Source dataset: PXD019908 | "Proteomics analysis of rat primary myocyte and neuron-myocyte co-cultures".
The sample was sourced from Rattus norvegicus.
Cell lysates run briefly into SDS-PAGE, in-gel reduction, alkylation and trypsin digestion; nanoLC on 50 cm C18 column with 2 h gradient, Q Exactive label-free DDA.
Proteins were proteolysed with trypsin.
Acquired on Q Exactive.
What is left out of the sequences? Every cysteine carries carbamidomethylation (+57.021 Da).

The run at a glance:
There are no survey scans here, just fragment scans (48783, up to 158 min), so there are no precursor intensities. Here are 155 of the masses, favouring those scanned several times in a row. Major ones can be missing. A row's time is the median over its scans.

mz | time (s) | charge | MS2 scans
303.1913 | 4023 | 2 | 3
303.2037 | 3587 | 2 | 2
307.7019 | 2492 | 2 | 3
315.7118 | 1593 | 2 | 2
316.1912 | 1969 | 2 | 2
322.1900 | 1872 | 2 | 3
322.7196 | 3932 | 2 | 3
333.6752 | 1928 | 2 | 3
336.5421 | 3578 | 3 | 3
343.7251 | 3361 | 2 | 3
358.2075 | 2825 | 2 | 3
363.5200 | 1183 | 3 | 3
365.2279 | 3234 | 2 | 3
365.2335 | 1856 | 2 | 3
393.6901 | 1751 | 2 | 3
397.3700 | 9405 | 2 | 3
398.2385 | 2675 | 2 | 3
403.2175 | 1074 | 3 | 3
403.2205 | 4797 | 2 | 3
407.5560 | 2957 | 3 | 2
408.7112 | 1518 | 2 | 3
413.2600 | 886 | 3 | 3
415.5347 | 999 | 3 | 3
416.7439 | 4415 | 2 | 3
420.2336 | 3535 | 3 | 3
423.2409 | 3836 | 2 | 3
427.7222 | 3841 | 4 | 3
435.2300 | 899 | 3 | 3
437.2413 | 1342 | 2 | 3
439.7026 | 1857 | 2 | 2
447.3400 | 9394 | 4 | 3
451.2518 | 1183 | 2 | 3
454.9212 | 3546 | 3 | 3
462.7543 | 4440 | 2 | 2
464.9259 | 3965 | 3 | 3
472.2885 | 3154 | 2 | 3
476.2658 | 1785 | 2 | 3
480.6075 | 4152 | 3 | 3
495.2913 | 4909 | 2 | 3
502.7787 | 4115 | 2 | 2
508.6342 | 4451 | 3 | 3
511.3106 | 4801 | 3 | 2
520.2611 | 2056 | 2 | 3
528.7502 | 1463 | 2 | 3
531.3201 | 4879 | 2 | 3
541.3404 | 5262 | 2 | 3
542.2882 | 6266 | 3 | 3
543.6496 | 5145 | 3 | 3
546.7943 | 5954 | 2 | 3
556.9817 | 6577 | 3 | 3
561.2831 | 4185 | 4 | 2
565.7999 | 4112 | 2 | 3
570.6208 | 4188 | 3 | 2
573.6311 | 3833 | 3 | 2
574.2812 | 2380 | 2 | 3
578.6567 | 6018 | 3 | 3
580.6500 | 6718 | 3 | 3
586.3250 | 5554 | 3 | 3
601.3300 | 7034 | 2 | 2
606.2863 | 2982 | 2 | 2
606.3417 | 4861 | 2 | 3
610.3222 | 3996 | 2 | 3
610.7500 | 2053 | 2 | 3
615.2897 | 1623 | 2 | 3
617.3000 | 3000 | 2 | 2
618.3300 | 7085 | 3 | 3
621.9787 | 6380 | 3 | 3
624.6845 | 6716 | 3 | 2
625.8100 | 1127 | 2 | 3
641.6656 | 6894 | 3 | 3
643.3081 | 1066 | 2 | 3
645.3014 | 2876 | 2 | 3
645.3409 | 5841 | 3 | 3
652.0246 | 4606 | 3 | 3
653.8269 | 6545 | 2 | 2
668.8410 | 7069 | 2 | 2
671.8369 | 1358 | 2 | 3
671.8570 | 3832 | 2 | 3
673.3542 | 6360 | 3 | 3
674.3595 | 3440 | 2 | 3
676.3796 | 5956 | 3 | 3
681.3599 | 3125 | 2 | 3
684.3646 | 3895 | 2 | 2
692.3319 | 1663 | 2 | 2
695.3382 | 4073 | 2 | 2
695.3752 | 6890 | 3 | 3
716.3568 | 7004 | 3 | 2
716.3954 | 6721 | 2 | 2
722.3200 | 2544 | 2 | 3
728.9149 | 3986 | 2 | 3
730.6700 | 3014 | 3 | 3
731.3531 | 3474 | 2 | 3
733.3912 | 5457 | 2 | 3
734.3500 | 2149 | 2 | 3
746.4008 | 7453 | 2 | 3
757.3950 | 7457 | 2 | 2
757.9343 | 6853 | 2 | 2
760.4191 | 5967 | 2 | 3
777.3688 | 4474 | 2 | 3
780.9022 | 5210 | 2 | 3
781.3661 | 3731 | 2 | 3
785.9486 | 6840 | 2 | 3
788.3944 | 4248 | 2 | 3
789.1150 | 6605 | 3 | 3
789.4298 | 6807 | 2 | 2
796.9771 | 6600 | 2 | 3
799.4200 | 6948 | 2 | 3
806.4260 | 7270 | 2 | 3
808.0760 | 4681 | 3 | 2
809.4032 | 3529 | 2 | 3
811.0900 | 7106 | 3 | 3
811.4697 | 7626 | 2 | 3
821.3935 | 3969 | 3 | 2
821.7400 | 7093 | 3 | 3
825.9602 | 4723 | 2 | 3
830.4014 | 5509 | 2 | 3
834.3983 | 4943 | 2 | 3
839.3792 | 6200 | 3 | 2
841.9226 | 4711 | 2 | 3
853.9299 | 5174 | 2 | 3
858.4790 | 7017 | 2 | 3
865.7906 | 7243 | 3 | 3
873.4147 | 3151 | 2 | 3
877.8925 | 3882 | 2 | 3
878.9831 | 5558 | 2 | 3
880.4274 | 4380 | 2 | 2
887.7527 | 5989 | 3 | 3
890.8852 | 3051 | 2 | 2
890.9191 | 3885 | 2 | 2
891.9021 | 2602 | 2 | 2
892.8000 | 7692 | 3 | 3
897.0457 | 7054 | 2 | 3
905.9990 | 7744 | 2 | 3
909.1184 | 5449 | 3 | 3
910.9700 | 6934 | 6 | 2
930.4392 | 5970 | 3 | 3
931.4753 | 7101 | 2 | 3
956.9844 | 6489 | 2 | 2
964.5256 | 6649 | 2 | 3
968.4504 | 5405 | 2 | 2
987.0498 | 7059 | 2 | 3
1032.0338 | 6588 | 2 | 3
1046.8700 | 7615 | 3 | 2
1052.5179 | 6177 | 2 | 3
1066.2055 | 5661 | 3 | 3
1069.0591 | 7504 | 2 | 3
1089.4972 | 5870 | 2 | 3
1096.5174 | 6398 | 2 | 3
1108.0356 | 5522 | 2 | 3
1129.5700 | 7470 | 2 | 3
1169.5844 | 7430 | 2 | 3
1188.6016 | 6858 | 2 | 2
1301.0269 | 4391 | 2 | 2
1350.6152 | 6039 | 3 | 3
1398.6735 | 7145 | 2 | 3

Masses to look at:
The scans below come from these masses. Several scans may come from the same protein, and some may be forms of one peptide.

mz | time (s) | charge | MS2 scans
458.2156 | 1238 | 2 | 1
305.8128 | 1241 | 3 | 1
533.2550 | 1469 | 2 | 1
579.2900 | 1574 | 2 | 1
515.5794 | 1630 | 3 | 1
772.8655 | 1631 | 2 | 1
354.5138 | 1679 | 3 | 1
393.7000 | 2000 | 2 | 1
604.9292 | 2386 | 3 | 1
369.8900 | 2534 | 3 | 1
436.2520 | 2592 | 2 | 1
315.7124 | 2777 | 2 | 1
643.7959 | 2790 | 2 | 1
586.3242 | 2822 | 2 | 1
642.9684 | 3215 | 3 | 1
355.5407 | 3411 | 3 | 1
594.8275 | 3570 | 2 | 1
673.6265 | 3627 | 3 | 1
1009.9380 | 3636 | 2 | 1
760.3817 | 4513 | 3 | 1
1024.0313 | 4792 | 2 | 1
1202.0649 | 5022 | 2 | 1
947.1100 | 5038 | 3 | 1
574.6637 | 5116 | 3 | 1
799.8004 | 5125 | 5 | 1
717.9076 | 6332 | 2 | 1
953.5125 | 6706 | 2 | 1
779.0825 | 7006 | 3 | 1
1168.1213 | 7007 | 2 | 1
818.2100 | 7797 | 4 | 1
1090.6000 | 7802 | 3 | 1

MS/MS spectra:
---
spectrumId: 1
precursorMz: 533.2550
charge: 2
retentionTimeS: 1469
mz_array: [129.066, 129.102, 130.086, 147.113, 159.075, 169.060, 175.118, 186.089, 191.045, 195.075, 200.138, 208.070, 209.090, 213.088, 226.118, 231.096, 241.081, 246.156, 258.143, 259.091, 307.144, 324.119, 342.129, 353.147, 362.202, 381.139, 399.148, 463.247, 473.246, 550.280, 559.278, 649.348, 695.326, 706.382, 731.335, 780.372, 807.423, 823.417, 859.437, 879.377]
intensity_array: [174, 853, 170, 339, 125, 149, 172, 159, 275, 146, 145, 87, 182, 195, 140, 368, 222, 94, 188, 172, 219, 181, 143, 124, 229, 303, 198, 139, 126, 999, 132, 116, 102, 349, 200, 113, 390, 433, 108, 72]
Ranking:
- EETGVSTSQK (99%)
From: Mitochondrial import inner membrane translocase subunit Tim21 (Timm21, Q5U2X7)
Matched peaks: y5 (550.280) | y1-H2O (129.102) | y8 (807.423) | a2 (231.096) | y7 (706.382) | y1 (147.113) | y3 (362.202) | b2-H2O (241.081) | b4-H2O (399.148) | y2-NH3 (258.143) | b2 (259.091) | y1-NH3 (130.086) | b3-H2O (342.129) | y4 (463.247) | TG internal (159.075) | y6 (649.348)

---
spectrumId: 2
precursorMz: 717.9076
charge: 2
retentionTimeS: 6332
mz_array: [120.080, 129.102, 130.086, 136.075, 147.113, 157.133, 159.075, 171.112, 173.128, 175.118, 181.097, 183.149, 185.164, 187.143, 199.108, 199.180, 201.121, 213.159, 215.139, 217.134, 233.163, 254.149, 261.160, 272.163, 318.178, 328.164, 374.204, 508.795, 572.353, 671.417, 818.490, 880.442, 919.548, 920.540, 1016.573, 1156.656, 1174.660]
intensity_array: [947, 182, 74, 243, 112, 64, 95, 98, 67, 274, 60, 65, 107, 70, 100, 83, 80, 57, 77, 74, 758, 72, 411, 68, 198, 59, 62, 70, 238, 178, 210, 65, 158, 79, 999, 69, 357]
Ranking:
- FLGTPTFVGNILR (99%)
From: Platelet-activating factor acetylhydrolase (Pla2g7, A0A8I6GE94)
Matched peaks: y9 (1016.573) | imm. F (120.080) | a2 (233.163) | b2 (261.160) | y11 (1174.660) | y1 (175.118) | y5 (572.353) | y7 (818.490) | b3 (318.178) | y6 (671.417) | y8 (919.548) | TP internal (199.108) | LG internal (171.112) | GT internal (159.075) | LGT-H2O internal (254.149) | y9²⁺ (508.795) | y11-H2O (1156.656) | LGT internal (272.163) | TP-H2O internal (181.097)

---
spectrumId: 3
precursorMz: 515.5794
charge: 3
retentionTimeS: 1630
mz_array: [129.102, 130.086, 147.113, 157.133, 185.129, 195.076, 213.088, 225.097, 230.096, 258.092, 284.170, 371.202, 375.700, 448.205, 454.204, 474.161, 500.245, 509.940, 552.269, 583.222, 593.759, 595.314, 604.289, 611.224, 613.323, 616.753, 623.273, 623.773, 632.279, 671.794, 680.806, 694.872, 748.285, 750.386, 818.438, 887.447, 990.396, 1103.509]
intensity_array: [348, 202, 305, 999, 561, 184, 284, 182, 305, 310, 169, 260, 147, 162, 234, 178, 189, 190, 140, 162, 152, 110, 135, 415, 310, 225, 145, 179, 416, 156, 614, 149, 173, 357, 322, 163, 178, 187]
Ranking:
- IAPCSEHHLESHK (99%)
From: Sorbin and SH3 domain containing 2 (Sorbs2, A0A8I6AA99)
Matched peaks: a2 (157.133) | y11²⁺ (680.806) | b2 (185.129) | y10²⁺ (632.279) | PCSEH internal (611.224) | y6 (750.386) | y1-H2O (129.102) | y5 (613.323) | PC internal (258.092) | y1 (147.113) | PC-CO internal (230.096) | y3 (371.202) | y11³⁺ (454.204) | y1-NH3 (130.086) | y4 (500.245) | y9 (1103.509) | SH internal (225.097) | y10-NH3²⁺ (623.773) | PCSE internal (474.161) | PCSEHH internal (748.285) | y2 (284.170) | y7 (887.447) | y11-H2O²⁺ (671.794) | y6²⁺ (375.700) | y10-H2O²⁺ (623.273) | y9²⁺ (552.269) | y5-H2O (595.314)

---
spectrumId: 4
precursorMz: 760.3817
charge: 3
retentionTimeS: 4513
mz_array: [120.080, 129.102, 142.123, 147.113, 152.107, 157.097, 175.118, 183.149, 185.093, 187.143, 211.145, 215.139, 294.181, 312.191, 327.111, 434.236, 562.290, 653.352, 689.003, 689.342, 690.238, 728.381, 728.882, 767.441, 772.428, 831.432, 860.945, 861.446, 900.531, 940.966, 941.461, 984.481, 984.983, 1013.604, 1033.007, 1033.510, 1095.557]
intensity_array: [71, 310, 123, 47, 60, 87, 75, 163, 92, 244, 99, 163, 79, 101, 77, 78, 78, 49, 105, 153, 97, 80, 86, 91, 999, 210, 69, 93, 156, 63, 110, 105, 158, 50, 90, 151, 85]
Ranking:
- LTPSCTEDFTNLKPLQGTTR (99%)
From: Sorbin and SH3 domain containing 2 (Sorbs2, A0A8I6AA99)
Matched peaks: y7 (772.428) | a2 (187.143) | b2 (215.139) | PL-CO internal (183.149) | y17²⁺ M+1 (984.983) | y8 (900.531) | y18³⁺ M+1 (689.342) | y18²⁺ M+1 (1033.510) | y16²⁺ M+1 (941.461) | y17²⁺ (984.481) | y18³⁺ (689.003) | b3 (312.191) | PL internal (211.145) | PSCTED internal (690.238) | y15²⁺ M+1 (861.446) | PS internal (185.093) | y18²⁺ (1033.007) | PS-CO internal (157.097) | b3-H2O (294.181) | y5 (562.290) | y4 (434.236) | y1 (175.118) | imm. F (120.080) | y15²⁺ (860.945) | y16²⁺ (940.966) | y9 (1013.604)

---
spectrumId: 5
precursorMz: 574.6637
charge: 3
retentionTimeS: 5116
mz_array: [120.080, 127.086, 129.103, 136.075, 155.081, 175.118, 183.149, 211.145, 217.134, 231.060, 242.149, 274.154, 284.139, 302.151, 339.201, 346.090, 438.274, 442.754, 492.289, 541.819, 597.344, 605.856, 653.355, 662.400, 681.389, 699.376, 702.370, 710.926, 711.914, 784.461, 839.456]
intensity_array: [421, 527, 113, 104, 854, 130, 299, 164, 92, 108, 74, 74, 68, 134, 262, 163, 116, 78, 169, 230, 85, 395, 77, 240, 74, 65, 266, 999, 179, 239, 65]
Ranking:
- GPFPRRTLPLEPGAGR as its M+1 isotope (50%)
From: PDZ domain-containing protein 2 (Pdzd2, Q9QZR8), if the peptide is right
Matched peaks: b2 (155.081) | a2 (127.086) | imm. F (120.080) | b3 (302.151) | y1 (175.118) | b12²⁺ (681.389) | a3 (274.154) | b3-H2O (284.139) | y7 (699.376)

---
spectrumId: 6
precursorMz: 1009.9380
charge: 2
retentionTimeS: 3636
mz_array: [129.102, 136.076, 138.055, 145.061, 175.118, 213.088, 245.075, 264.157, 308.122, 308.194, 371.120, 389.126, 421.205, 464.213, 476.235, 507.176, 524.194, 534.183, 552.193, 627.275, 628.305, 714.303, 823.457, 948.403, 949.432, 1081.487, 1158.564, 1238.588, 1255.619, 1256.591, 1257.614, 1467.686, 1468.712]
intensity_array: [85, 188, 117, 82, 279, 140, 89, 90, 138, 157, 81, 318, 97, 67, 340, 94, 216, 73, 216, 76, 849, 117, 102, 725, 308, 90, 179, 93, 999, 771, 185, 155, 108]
Ranking:
- GSEDYPDPPLPHSYSSDR (99%)
From: Sorbin and SH3 domain containing 2 (Sorbs2, A0A8I6AA99)
Matched peaks: y11 (1255.619) | y11²⁺ (628.305) | y8 (948.403) | b4 (389.126) | y1 (175.118) | b5 (552.193) | imm. Y (136.076) | y10 (1158.564) | PPL internal (308.194) | y13 (1467.686) | PD internal (213.088) | y6 (714.303) | y11-NH3 (1238.588) | ED internal (245.075) | b2 (145.061) | b4-H2O (371.120) | y5 (627.275) | b5-H2O (534.183) | y4 (464.213)

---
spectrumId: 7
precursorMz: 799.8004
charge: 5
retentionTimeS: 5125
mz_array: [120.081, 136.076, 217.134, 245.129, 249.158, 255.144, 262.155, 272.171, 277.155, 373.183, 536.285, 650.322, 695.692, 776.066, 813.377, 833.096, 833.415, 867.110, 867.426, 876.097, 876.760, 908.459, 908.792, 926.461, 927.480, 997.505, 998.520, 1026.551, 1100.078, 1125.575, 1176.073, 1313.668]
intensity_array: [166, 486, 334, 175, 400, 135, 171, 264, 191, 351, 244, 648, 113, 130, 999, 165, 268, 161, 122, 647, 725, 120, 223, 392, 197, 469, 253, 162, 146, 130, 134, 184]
Ranking:
- IYSLSSNKPQRPVFSHENIQGGGEPFQALYNYTPR (90%)
From: Sorbin and SH3 domain containing 2 (Sorbs2, A0A8I6AA99)
Matched peaks: y6 (813.377) | y5 (650.322) | b24³⁺ (876.097) | imm. Y (136.076) | y8 (997.505) | a2 (249.158) | y7 (926.461) | PF-CO internal (217.134) | y2 (272.171) | y4 (536.285) | b25³⁺ M+1 (908.792) | b2 (277.155) | b24²⁺ (1313.668) | PF internal (245.129) | imm. F (120.081) | b23³⁺ (833.096) | y2-NH3 (255.144) | b20³⁺ (776.066) | y9 (1125.575) | b25³⁺ (908.459) | b18³⁺ (695.692)

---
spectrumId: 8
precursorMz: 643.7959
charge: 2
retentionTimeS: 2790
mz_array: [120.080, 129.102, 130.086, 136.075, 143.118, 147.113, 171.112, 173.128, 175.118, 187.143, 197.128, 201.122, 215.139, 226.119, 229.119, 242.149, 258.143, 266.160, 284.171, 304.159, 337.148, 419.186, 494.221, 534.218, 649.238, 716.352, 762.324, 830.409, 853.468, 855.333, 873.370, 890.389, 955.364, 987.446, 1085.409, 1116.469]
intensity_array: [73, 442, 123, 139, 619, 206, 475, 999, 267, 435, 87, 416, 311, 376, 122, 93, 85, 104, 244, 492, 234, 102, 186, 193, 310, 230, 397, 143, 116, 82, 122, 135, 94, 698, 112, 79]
Ranking:
- AVEPQLDDDER (99%)
From: Phospholipid transfer protein (Pltp, E9PSP1)
Matched peaks: y8 (987.446) | a2 (143.118) | y2 (304.159) | b2 (171.112) | VE-CO internal (201.122) | y6 (762.324) | PQ internal (226.119) | y5 (649.238) | y1 (175.118) | y4 (534.218) | y8²⁺ (494.221) | y7 (890.389) | y7-NH3 (873.370) | VE internal (229.119) | y3 (419.186) | QL internal (242.149) | y9 (1116.469)

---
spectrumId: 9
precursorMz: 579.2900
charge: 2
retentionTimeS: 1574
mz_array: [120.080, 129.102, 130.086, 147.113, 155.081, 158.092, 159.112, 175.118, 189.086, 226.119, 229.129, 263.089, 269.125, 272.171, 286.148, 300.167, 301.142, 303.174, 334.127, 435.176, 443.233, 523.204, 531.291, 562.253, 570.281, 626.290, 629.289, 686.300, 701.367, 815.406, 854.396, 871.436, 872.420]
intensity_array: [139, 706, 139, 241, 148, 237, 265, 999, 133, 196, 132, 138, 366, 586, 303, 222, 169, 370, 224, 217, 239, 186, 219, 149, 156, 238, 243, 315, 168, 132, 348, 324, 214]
Ranking:
- ERPQDVEQR as its M+1 isotope (95%)
From: RAC-alpha serine/threonine-protein kinase (Akt1, P47196)
Matched peaks: y1 (175.118) | y2 (303.174) | b2-NH3 (269.125) | b7 (854.396) | y7 (871.436) | b2 (286.148) | y5-NH3 (629.289) | b5 (626.290) | y1-NH3 (158.092) | y4 (531.291) | PQ internal (226.119) | parent-NH3²⁺ (570.281)

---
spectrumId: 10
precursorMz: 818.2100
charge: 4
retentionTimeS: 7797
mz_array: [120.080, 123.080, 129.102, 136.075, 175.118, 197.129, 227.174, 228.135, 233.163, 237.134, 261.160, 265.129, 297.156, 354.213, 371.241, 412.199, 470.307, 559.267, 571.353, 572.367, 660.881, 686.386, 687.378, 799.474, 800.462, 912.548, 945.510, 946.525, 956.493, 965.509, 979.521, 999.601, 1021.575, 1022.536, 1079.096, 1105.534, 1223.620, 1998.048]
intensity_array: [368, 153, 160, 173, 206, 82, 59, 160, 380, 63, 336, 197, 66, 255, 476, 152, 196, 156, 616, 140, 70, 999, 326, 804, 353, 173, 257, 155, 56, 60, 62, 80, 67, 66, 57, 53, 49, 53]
Ranking:
- FLLNQQICPVLHHAGTVLLNSLLDTVPVR as its M+2 isotope (65%)
- FLLN(deam)QQICPVLHHAGTVLLNSLLDTVPVR as its M+1 isotope (15%)
From: Phospholipid transfer protein (Pltp, E9PSP1), if the peptide is right
Matched peaks for the first candidate: y6 (686.386) | y7 (799.474) | y5 (571.353) | y3 (371.241) | a2 (233.163) | imm. F (120.080) | b2 (261.160) | y3-NH3 (354.213) | y1 (175.118) | y4 (470.307) | y8 (912.548) | LN internal (228.135) | PV internal (197.129) | y9 (999.601) | y26³⁺ (965.509) | LL internal (227.174) | b17-NH3²⁺ (956.493)

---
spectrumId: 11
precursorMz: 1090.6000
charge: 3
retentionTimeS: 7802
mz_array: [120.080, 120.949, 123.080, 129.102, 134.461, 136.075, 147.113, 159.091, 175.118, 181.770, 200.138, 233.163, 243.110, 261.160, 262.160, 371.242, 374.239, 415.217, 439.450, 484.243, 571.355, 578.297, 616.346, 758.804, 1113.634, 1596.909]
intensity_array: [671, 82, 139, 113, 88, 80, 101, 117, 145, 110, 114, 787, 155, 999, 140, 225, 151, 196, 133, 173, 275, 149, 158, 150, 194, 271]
Ranking:
- FLLNQQICPVLHHAGTVLLNSLLDTVPVR as its M+2 isotope (65%)
- FLLNQQ(deam)ICPVLHHAGTVLLNSLLDTVPVR as its M+1 isotope (15%)
- FLLN(deam)QQICPVLHHAGTVLLNSLLDTVPVR as its M+1 isotope (5%)
From: Phospholipid transfer protein (Pltp, E9PSP1)
Matched peaks for the first candidate: b2 (261.160) | a2 (233.163) | imm. F (120.080) | y5 (571.355) | y15 (1596.909) | y3 (371.242) | y10 (1113.634) | b5 (616.346) | NQ internal (243.110) | b3 (374.239) | y1 (175.118)

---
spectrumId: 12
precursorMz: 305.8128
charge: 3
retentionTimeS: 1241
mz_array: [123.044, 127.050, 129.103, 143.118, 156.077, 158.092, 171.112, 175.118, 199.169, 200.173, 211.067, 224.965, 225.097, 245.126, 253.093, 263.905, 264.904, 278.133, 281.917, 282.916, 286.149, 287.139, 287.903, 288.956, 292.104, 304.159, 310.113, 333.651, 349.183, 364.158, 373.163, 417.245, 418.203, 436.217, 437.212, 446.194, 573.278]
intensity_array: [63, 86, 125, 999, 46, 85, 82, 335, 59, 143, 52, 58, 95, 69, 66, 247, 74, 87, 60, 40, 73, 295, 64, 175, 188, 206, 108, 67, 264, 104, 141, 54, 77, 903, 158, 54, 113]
Ranking:
- GLGDHSSSR (99%)
From: Sorbin and SH3 domain containing 2 (Sorbs2, A0A8I6AA99)
Matched peaks: a2 (143.118) | y4 (436.217) | y1 (175.118) | y5²⁺ (287.139) | y3 (349.183) | y7²⁺ (373.163) | y5 (573.278) | GDH internal (310.113) | y7-H2O²⁺ (364.158) | HS internal (225.097) | y5-H2O²⁺ (278.133) | y1-NH3 (158.092) | b2 (171.112) | y4-H2O (418.203) | y2-NH3 (245.126) | DH internal (253.093)

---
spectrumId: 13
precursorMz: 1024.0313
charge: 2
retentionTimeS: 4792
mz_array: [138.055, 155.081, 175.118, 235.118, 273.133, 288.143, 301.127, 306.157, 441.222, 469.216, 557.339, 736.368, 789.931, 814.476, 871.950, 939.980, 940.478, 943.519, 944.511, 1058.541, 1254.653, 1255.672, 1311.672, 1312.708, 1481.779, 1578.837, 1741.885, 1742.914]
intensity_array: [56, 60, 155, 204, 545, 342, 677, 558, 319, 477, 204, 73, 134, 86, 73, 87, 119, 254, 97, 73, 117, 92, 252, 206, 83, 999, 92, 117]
Ranking:
- APHYPGIGPVDESGIPTAIR (99%)
From: Sorbin and SH3 domain containing 2 (Sorbs2, A0A8I6AA99)
Matched peaks: y16 (1578.837) | HY internal (301.127) | b3 (306.157) | HY-CO internal (273.133) | b4 (469.216) | b3-H2O (288.143) | a4 (441.222) | y9 (943.519) | y13 (1311.672) | y5 (557.339) | PH internal (235.118) | y1 (175.118) | y16²⁺ (789.931) | y18²⁺ M+1 (940.478) | y12 (1254.653) | y17 (1741.885) | y18²⁺ (939.980) | y8 (814.476) | y15 (1481.779) | b7 (736.368) | y10 (1058.541) | PG internal (155.081)

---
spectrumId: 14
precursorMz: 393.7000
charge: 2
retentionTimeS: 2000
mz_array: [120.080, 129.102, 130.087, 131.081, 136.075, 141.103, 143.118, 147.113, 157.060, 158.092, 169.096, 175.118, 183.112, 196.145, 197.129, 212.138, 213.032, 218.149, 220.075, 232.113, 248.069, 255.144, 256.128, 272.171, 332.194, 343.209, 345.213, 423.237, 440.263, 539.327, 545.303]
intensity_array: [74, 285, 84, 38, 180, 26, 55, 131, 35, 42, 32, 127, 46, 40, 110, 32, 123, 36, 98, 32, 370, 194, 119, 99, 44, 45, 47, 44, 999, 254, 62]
Ranking:
- SCVPAPR (99%)
From: Sorbin and SH3 domain containing 2 (Sorbs2, A0A8I6AA99)
Matched peaks: y4 (440.263) | b2 (248.069) | y5 (539.327) | y2-NH3 (255.144) | y1 (175.118) | VP internal (197.129) | y2 (272.171) | a2 (220.075) | y3 (343.209) | y4-NH3 (423.237) | y1-NH3 (158.092) | PA internal (169.096) | PA-CO internal (141.103)

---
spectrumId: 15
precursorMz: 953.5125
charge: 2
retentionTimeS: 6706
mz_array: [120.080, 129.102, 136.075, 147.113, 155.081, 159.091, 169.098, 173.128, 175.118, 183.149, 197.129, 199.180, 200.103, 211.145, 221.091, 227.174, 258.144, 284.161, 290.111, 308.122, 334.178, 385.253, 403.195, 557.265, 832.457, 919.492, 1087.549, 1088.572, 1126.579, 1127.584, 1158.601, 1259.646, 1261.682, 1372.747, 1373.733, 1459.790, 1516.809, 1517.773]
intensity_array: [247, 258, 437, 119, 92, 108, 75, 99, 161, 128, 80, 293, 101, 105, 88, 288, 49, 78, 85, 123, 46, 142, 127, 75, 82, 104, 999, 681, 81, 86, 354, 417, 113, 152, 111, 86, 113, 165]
Ranking:
- LLYGSLTAPASWNFPLR (99%)
From: Platelet-activating factor acetylhydrolase (Pla2g7, A0A8I6GE94)
Matched peaks: y9 (1087.549) | imm. Y (136.075) | y11 (1259.646) | y10 (1158.601) | a2 (199.180) | b2 (227.174) | imm. F (120.080) | y1 (175.118) | y12 (1372.747) | y3 (385.253) | PL-CO internal (183.149) | YGS internal (308.122) | y14 (1516.809) | imm. W (159.091) | PL internal (211.145) | y7 (919.492) | YG internal (221.091) | y13 (1459.790) | YGS-H2O internal (290.111) | y6 (832.457) | AP internal (169.098) | GSL internal (258.144)

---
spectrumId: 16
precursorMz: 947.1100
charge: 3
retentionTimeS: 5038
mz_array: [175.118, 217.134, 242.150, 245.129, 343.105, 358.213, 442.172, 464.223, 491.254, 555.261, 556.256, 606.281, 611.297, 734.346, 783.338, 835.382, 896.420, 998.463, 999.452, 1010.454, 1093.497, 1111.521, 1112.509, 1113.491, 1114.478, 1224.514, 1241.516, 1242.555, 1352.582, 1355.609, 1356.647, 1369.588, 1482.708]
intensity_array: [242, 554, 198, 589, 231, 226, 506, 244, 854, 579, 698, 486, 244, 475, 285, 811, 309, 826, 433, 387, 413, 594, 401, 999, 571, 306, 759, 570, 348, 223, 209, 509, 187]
Ranking:
- ASPAHFGDINTPFLQQDYTQDSQTR as its M+2 isotope (99%)
From: Sorbin and SH3 domain containing 2 (Sorbs2, A0A8I6AA99)
Matched peaks: y9 (1113.491) | y4 (491.254) | y8 (998.463) | y7 (835.382) | y10 (1241.516) | b11²⁺ (556.256) | b11 (1111.521) | PF internal (245.129) | PF-CO internal (217.134) | y11 (1369.588) | y5 (606.281) | y6 (734.346) | b11-H2O (1093.497) | b10 (1010.454) | y11-NH3 (1352.582) | b9 (896.420) | y10-NH3 (1224.514) | b8 (783.338) | b5 (464.223) | b6 (611.297) | y1 (175.118) | PFL internal (358.213) | b13 (1355.609) | LQ internal (242.150) | y12 (1482.708)

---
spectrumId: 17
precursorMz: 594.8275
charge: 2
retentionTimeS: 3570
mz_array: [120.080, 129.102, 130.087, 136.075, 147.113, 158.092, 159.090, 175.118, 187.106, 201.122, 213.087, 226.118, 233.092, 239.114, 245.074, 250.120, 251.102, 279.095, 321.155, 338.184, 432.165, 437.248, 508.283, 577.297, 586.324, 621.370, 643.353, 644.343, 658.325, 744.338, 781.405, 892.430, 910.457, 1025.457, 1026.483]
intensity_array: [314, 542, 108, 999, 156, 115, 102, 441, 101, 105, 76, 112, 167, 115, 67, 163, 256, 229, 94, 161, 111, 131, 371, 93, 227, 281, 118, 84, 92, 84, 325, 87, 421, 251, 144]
Ranking:
- TVHVAKDVYR as its M+1 isotope (95%)
From: Sorbin and SH3 domain containing 2 (Sorbs2, A0A8I6AA99)
Matched peaks: imm. Y (136.075) | y1 (175.118) | b5 (508.283) | b3 (338.184) | b4 (437.248) | y1-NH3 (158.092) | b2 (201.122) | y2-NH3 (321.155)

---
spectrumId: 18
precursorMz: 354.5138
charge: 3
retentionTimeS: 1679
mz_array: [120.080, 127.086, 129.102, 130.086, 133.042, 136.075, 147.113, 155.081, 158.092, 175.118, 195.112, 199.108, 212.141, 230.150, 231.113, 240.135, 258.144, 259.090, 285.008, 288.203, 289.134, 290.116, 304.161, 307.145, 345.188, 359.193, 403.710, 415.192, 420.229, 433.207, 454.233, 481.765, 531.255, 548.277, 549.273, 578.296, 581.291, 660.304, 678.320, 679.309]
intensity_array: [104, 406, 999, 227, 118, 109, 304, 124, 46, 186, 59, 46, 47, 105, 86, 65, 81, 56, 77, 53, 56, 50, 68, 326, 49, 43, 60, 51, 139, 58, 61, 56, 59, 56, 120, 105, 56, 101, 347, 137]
Ranking:
- GPTKEELCK (99%)
From: Protein Niban 2 (Niban2, B4F7E8)
Matched peaks: y1-H2O (129.102) | a2 (127.086) | y5 (678.320) | y2 (307.145) | y1 (147.113) | y1-NH3 (130.086) | y3 (420.229) | b2 (155.081) | y4 (549.273) | imm. C(cam) (133.042) | TK internal (230.150) | y5-H2O (660.304) | KE internal (258.144) | KE-H2O internal (240.135) | y7²⁺ (454.233) | y6²⁺ (403.710) | y4-H2O (531.255) | y2-H2O (289.134) | y2-NH3 (290.116) | TK-H2O internal (212.141) | PT internal (199.108) | TKE internal (359.193)

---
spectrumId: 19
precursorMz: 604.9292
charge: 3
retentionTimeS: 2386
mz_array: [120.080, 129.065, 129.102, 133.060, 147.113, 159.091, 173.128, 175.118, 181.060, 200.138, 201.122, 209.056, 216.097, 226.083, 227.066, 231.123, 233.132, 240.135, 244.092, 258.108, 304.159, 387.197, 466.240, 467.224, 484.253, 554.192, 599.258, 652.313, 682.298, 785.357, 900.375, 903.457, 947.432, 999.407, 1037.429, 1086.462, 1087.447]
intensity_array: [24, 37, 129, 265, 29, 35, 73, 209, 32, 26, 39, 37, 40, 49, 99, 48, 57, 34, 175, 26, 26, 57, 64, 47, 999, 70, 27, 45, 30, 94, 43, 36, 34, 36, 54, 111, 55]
Ranking:
- DQSSTEKHDWDPPDR (99%)
From: Sorbin and SH3 domain containing 2 (Sorbs2, A0A8I6AA99)
Matched peaks: y4 (484.253) | y1 (175.118) | b2 (244.092) | b2-NH3 (227.066) | y6 (785.357) | y4-H2O (466.240) | y3 (387.197) | y8 (1037.429) | b2-H2O (226.083) | y4-NH3 (467.224) | y7 (900.375) | a2 (216.097) | imm. W (159.091) | parent-NH3³⁺ (599.258)

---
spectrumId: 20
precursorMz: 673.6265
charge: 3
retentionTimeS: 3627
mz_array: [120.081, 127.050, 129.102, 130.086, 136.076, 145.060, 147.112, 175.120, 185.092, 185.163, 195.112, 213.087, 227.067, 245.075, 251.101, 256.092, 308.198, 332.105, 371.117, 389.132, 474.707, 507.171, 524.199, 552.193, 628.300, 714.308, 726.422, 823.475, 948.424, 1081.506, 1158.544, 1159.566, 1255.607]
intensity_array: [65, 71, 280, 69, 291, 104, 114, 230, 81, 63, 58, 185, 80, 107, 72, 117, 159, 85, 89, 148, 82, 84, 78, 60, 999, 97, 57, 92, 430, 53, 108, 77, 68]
Same neutral mass as scan 6, in a different charge state and at about the same time. The peaks in common include scan 6's b4, b5, y1, y6, y8, y10, y11 and y11²⁺.
Ranking:
- GSEDYPDPPLPHSYSSDR (90%)
From: Sorbin and SH3 domain containing 2 (Sorbs2, A0A8I6AA99)
Matched peaks: y11²⁺ (628.300) | y8 (948.424) | imm. Y (136.076) | y1 (175.120) | PD internal (213.087) | PPL internal (308.198) | b4 (389.132) | b3-H2O (256.092) | y10 (1158.544) | ED internal (245.075) | b2 (145.060) | y6 (714.308) | b4-H2O (371.117) | y8²⁺ (474.707) | PD-CO internal (185.092) | ED-H2O internal (227.067) | a5 (524.199) | SY internal (251.101) | b2-H2O (127.050) | y11 (1255.607) | b5 (552.193) | PP internal (195.112)

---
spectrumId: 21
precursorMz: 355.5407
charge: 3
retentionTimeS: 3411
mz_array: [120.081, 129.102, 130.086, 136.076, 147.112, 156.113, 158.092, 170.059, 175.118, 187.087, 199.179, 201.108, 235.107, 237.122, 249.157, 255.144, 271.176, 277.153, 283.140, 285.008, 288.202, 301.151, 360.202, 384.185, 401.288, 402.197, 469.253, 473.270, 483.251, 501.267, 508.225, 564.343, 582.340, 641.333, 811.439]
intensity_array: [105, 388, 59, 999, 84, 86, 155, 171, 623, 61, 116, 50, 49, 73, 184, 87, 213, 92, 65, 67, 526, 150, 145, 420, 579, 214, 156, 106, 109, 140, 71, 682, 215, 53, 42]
Ranking:
- KGDTVYILR (99%)
From: Sorbin and SH3 domain containing 2 (Sorbs2, A0A8I6AA99)
Matched peaks: imm. Y (136.076) | y4 (564.343) | y1 (175.118) | y3 (401.288) | y2 (288.202) | b4-H2O (384.185) | b4 (402.197) | y2-NH3 (271.176) | YI-CO internal (249.157) | y1-NH3 (158.092) | b3 (301.151) | b5 (501.267) | b5-H2O (483.251) | a5 (473.270) | YI internal (277.153) | b3-H2O (283.140)

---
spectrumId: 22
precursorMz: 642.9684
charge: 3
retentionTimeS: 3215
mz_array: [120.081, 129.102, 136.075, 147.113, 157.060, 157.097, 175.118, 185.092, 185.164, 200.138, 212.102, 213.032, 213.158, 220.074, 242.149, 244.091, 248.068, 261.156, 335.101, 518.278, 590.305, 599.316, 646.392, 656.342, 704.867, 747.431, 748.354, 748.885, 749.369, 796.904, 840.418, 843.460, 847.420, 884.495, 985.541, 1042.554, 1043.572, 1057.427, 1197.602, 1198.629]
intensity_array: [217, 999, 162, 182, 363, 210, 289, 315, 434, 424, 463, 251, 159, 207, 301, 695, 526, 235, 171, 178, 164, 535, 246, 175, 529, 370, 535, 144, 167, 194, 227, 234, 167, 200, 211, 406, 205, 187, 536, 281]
Ranking:
- SCSPSPNPDTHTASLSIR (99%)
From: Sorbin and SH3 domain containing 2 (Sorbs2, A0A8I6AA99)
Matched peaks: y11 (1197.602) | y11²⁺ (599.316) | y13²⁺ (704.867) | b2 (248.068) | y7 (747.431) | y1 (175.118) | y6 (646.392) | y16²⁺ (840.418) | y9 (985.541) | a2 (220.074) | y8 (884.495) | y15²⁺ (796.904) | y12²⁺ (656.342) | b3 (335.101) | y11-H2O²⁺ (590.305)

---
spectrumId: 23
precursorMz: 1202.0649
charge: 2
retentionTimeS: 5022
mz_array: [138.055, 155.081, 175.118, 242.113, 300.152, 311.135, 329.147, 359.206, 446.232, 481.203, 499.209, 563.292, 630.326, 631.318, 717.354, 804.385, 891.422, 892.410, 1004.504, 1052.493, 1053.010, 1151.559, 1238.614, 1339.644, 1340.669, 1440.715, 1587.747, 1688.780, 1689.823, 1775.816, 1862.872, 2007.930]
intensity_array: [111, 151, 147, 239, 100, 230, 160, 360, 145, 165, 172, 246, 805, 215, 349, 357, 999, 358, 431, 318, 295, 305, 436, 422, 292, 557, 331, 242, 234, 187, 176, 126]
Ranking:
- ADLPGSSSTFTTSFISSSPSSPSR (99%)
From: Sorbin and SH3 domain containing 2 (Sorbs2, A0A8I6AA99)
Matched peaks: y9 (891.422) | y6 (630.326) | y14 (1440.715) | y12 (1238.614) | y10 (1004.504) | y13 (1339.644) | y3 (359.206) | y8 (804.385) | y7 (717.354) | y15 (1587.747) | y21²⁺ (1052.493) | y11 (1151.559) | y16 (1688.780) | PGS internal (242.113) | y17 (1775.816) | y18 (1862.872) | PGSS internal (329.147) | PG internal (155.081) | y1 (175.118) | y4 (446.232) | b3 (300.152)

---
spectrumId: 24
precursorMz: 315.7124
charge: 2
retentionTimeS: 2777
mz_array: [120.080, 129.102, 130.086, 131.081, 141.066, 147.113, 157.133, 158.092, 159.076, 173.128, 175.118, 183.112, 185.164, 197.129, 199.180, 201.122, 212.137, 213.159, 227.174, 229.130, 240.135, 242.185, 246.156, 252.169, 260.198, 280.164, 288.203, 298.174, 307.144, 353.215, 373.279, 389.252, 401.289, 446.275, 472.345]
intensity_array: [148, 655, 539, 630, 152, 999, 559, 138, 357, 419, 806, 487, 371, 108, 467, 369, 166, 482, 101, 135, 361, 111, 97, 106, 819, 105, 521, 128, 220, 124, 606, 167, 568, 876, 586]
Ranking: unknown

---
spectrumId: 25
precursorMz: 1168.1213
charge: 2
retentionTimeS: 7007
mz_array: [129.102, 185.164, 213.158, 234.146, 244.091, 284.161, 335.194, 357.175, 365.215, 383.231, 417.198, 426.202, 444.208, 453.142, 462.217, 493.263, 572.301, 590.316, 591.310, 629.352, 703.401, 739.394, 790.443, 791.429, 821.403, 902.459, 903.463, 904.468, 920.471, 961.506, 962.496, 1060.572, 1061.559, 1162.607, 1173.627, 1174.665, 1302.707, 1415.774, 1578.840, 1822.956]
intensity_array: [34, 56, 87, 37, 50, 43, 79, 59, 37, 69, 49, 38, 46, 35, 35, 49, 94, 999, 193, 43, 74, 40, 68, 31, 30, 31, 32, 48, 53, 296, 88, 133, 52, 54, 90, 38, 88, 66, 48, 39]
Ranking:
- VLTSLDQYLELVGNSLPGTTSK (99%)
From: Protein Niban 2 (Niban2, B4F7E8)
Matched peaks: y6 (590.316) | y10 (961.506) | y11 (1060.572) | y6-H2O (572.301) | y12 (1173.627) | y13 (1302.707) | b2 (213.158) | y3 (335.194) | y7 (703.401) | b4-H2O (383.231) | y8 (790.443) | y14 (1415.774) | a2 (185.164) | b10 (1162.607) | b8 (920.471) | DQ internal (244.091) | y5 (493.263) | TSLD internal (417.198) | y9 (904.468) | y15 (1578.840) | SLDQ internal (444.208) | b6 (629.352) | b7-H2O (739.394) | y2 (234.146) | y1-H2O (129.102) | b8-NH3 (903.463) | b8-H2O (902.459)

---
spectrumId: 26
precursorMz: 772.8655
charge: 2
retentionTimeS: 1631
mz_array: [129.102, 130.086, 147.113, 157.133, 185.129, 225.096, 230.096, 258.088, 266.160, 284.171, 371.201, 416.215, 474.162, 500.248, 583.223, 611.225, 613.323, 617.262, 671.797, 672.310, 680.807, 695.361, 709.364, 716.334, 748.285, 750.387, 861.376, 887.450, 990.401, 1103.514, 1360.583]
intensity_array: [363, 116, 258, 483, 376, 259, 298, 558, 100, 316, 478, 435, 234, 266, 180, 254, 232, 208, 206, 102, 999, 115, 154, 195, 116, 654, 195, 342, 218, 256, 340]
Same neutral mass as scan 3, at another charge and at about the same time. Shared peaks include scan 3's y2, y3, y4, y5, y6, y7, y9 and y11²⁺.
Ranking:
- IAPCSEHHLESHK (99%)
From: Sorbin and SH3 domain containing 2 (Sorbs2, A0A8I6AA99)
Matched peaks: y11²⁺ (680.807) | y6 (750.387) | PC internal (258.088) | a2 (157.133) | y3 (371.201) | b2 (185.129) | y1-H2O (129.102) | y7 (887.450) | y11 (1360.583) | y2 (284.171) | PC-CO internal (230.096) | y4 (500.248) | SH internal (225.096) | y1 (147.113) | y9 (1103.514) | PCSEH internal (611.225) | PCSE internal (474.162) | y5 (613.323) | y11-H2O²⁺ (671.797) | y12²⁺ (716.334) | y1-NH3 (130.086) | PCSEHH internal (748.285) | y2-H2O (266.160)

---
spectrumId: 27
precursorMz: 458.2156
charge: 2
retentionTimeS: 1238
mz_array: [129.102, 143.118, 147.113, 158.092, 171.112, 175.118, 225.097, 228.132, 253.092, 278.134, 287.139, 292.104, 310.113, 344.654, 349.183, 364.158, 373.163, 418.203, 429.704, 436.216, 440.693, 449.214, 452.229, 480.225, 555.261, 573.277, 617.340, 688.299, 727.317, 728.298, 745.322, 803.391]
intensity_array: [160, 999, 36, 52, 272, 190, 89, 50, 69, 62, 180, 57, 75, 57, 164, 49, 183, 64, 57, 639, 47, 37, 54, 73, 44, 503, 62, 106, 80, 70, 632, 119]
The same neutral mass as scan 12, in a different charge state and at about the same time. The peaks in common include that scan's b2, y1, y3, y4, y5, y5²⁺ and y7²⁺.
Ranking:
- GLGDHSSSR (99%)
From: Sorbin and SH3 domain containing 2 (Sorbs2, A0A8I6AA99)
Matched peaks: a2 (143.118) | y4 (436.216) | y7 (745.322) | y5 (573.277) | b2 (171.112) | y1 (175.118) | y7²⁺ (373.163) | y5²⁺ (287.139) | y3 (349.183) | y6 (688.299) | HS internal (225.097) | y7-H2O (727.317) | GDH internal (310.113) | b5 (480.225) | y7-NH3 (728.298) | DH internal (253.092) | y4-H2O (418.203) | y5-H2O²⁺ (278.134) | y8²⁺ (429.704) | y6²⁺ (344.654) | y1-NH3 (158.092) | b3 (228.132) | y7-H2O²⁺ (364.158) | y5-H2O (555.261) | parent-H2O²⁺ (449.214)

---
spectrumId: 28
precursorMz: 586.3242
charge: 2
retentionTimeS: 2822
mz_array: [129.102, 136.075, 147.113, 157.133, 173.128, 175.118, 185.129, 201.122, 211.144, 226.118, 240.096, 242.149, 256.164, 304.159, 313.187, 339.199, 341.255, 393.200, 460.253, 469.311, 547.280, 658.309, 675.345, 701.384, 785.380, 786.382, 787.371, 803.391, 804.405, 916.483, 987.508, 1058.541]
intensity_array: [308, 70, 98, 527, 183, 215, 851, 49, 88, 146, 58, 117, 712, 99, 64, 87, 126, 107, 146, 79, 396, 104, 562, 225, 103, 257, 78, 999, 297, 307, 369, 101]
Ranking:
- LAAIQQSGVER (99%)
From: Proteasome subunit beta type-6 (Psmb6, P28073)
Matched peaks: y7 (803.391) | b2 (185.129) | b3 (256.164) | y6 (675.345) | a2 (157.133) | y5 (547.280) | y9 (987.508) | y8 (916.483) | y7-NH3 (786.382) | y1 (175.118) | y4 (460.253) | IQ internal (242.149) | y7-H2O²⁺ (393.200) | y6-NH3 (658.309) | y7-H2O (785.380) | y10 (1058.541) | y2 (304.159) | AIQ internal (313.187)

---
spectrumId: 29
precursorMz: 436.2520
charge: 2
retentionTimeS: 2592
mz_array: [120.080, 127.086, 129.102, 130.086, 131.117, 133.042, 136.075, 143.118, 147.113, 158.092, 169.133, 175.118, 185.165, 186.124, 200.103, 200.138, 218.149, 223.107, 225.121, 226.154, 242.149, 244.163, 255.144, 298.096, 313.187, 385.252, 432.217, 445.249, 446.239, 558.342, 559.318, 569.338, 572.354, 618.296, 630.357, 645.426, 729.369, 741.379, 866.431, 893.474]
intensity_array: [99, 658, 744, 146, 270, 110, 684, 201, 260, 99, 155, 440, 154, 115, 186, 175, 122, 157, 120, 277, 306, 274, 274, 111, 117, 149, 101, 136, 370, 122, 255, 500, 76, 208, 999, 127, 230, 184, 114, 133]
Ranking:
- LQAISSPR (95%)
From: Phospholipid transfer protein (Pltp, E9PSP1)
Matched peaks: y6 (630.357) | y1 (175.118) | y4 (446.239) | b2 (242.149) | y2-NH3 (255.144) | y5 (559.318) | y7-NH3 (741.379) | b2-NH3 (225.121) | b3 (313.187) | y1-NH3 (158.092)

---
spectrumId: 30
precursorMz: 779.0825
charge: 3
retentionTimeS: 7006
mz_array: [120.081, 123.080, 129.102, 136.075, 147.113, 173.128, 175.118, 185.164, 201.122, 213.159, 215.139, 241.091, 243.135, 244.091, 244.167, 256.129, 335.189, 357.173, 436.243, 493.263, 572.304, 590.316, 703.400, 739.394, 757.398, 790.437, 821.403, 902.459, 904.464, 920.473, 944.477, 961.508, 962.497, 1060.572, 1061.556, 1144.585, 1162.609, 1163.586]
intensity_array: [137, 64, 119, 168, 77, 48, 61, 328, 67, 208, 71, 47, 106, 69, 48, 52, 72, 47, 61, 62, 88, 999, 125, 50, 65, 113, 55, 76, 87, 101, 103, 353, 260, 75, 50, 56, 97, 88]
Same neutral mass as scan 25, at another charge and at about the same time. Recurring here: that scan's y3, y5, y6, y7, y8, y9, y10 and y11.
Ranking:
- VLTSLDQYLELVGNSLPGTTSK (99%)
From: Protein Niban 2 (Niban2, B4F7E8)
Matched peaks: y6 (590.316) | y10 (961.508) | a2 (185.164) | b2 (213.159) | imm. Y (136.075) | y7 (703.400) | y1-H2O (129.102) | y8 (790.437) | LE internal (243.135) | y10-NH3 (944.477) | b8 (920.473) | b10 (1162.609) | y6-H2O (572.304) | y9 (904.464) | y1 (147.113) | b8-H2O (902.459) | y11 (1060.572) | y3 (335.189) | LT internal (215.139) | DQ internal (244.091) | SL internal (201.122) | b7 (757.398) | y5 (493.263) | y4 (436.243) | b10-H2O (1144.585) | PGT internal (256.129) | b7-H2O (739.394) | SL-CO internal (173.128)

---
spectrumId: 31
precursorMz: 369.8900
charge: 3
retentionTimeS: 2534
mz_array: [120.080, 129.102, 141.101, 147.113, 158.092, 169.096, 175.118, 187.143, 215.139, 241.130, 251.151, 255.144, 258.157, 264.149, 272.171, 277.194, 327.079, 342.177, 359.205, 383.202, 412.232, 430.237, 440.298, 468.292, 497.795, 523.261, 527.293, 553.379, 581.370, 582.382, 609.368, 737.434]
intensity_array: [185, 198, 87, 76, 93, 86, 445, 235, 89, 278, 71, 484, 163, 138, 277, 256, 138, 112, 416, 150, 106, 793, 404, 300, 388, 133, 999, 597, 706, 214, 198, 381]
Ranking:
- ITRPLPASPR (99%)
From: Sorbin and SH3 domain containing 2 (Sorbs2, A0A8I6AA99)
Matched peaks: y5 (527.293) | y4 (430.237) | b5 (581.370) | a5 (553.379) | y2-NH3 (255.144) | y1 (175.118) | y3 (359.205) | a4 (440.298) | y9²⁺ (497.795) | y7 (737.434) | b4 (468.292) | y2 (272.171) | a2 (187.143) | TR internal (258.157) | y5²⁺ (264.149) | y3-NH3 (342.177) | y4-H2O (412.232) | y1-NH3 (158.092) | b2 (215.139) | PA-CO internal (141.101) | PA internal (169.096)

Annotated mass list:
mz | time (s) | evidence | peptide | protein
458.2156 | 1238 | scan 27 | GLGDHSSSR | Sorbs2
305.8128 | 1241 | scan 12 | GLGDHSSSR | Sorbs2
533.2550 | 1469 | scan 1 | EETGVSTSQK | Timm21
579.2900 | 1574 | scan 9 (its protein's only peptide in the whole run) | ERPQDVEQR as its M+1 isotope | Akt1 (rests on one peptide)
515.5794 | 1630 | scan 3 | IAPCSEHHLESHK | Sorbs2
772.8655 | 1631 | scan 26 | IAPCSEHHLESHK | Sorbs2
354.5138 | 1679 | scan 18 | GPTKEELCK | Niban2
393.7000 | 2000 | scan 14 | SCVPAPR | Sorbs2
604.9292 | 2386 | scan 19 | DQSSTEKHDWDPPDR | Sorbs2
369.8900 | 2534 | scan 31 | ITRPLPASPR | Sorbs2
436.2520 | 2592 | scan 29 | LQAISSPR | Pltp
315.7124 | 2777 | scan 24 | unassigned | -
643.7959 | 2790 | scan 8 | AVEPQLDDDER | Pltp
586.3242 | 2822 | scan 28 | LAAIQQSGVER | Psmb6
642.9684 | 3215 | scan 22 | SCSPSPNPDTHTASLSIR | Sorbs2
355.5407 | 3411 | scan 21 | KGDTVYILR | Sorbs2
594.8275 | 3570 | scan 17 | TVHVAKDVYR as its M+1 isotope | Sorbs2
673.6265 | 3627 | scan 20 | GSEDYPDPPLPHSYSSDR | Sorbs2
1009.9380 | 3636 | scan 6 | GSEDYPDPPLPHSYSSDR | Sorbs2
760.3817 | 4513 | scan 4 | LTPSCTEDFTNLKPLQGTTR | Sorbs2
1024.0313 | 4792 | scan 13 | APHYPGIGPVDESGIPTAIR | Sorbs2
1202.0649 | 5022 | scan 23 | ADLPGSSSTFTTSFISSSPSSPSR | Sorbs2
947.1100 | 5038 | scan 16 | ASPAHFGDINTPFLQQDYTQDSQTR as its M+2 isotope | Sorbs2
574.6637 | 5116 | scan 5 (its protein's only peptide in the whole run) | GPFPRRTLPLEPGAGR as its M+1 isotope (uncertain) | Pdzd2, if the peptide is right (rests on one peptide)
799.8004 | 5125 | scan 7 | IYSLSSNKPQRPVFSHENIQGGGEPFQALYNYTPR | Sorbs2
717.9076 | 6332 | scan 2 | FLGTPTFVGNILR | Pla2g7
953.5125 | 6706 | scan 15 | LLYGSLTAPASWNFPLR | Pla2g7
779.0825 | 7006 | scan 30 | VLTSLDQYLELVGNSLPGTTSK | Niban2
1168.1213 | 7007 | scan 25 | VLTSLDQYLELVGNSLPGTTSK | Niban2
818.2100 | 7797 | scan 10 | FLLNQQICPVLHHAGTVLLNSLLDTVPVR as its M+2 isotope (uncertain) | Pltp, if the peptide is right
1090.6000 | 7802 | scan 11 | FLLNQQICPVLHHAGTVLLNSLLDTVPVR as its M+2 isotope (uncertain) | Pltp

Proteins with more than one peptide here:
- Scans 2 and 15: 2 peptides of Platelet-activating factor acetylhydrolase (Pla2g7, A0A8I6GE94). These scans cover residues 126-155 of its 457 residues.
- Scans 3, 4, 6, 7, 12, 13, 14, 16, 17, 19, 20, 21, 22, 23, 26, 27 and 31: 14 peptides of Sorbin and SH3 domain containing 2 (Sorbs2, A0A8I6AA99). These scans cover residues 18-27, 129-148, 173-207, 244-274, 389-408, 499-513, 580-586, 683-691, 697-720, 774-782 and 891-943 of its 988 residues.
- Scans 8, 11 and 29: 3 peptides of Phospholipid transfer protein (Pltp, E9PSP1). These scans cover residues 282-310, 356-366 and 431-438 of its 600 residues. Scan 10 may belong here too.
- Scans 18, 25 and 30: 2 peptides of Protein Niban 2 (Niban2, B4F7E8). These scans cover residues 124-145 and 459-467 of its 747 residues.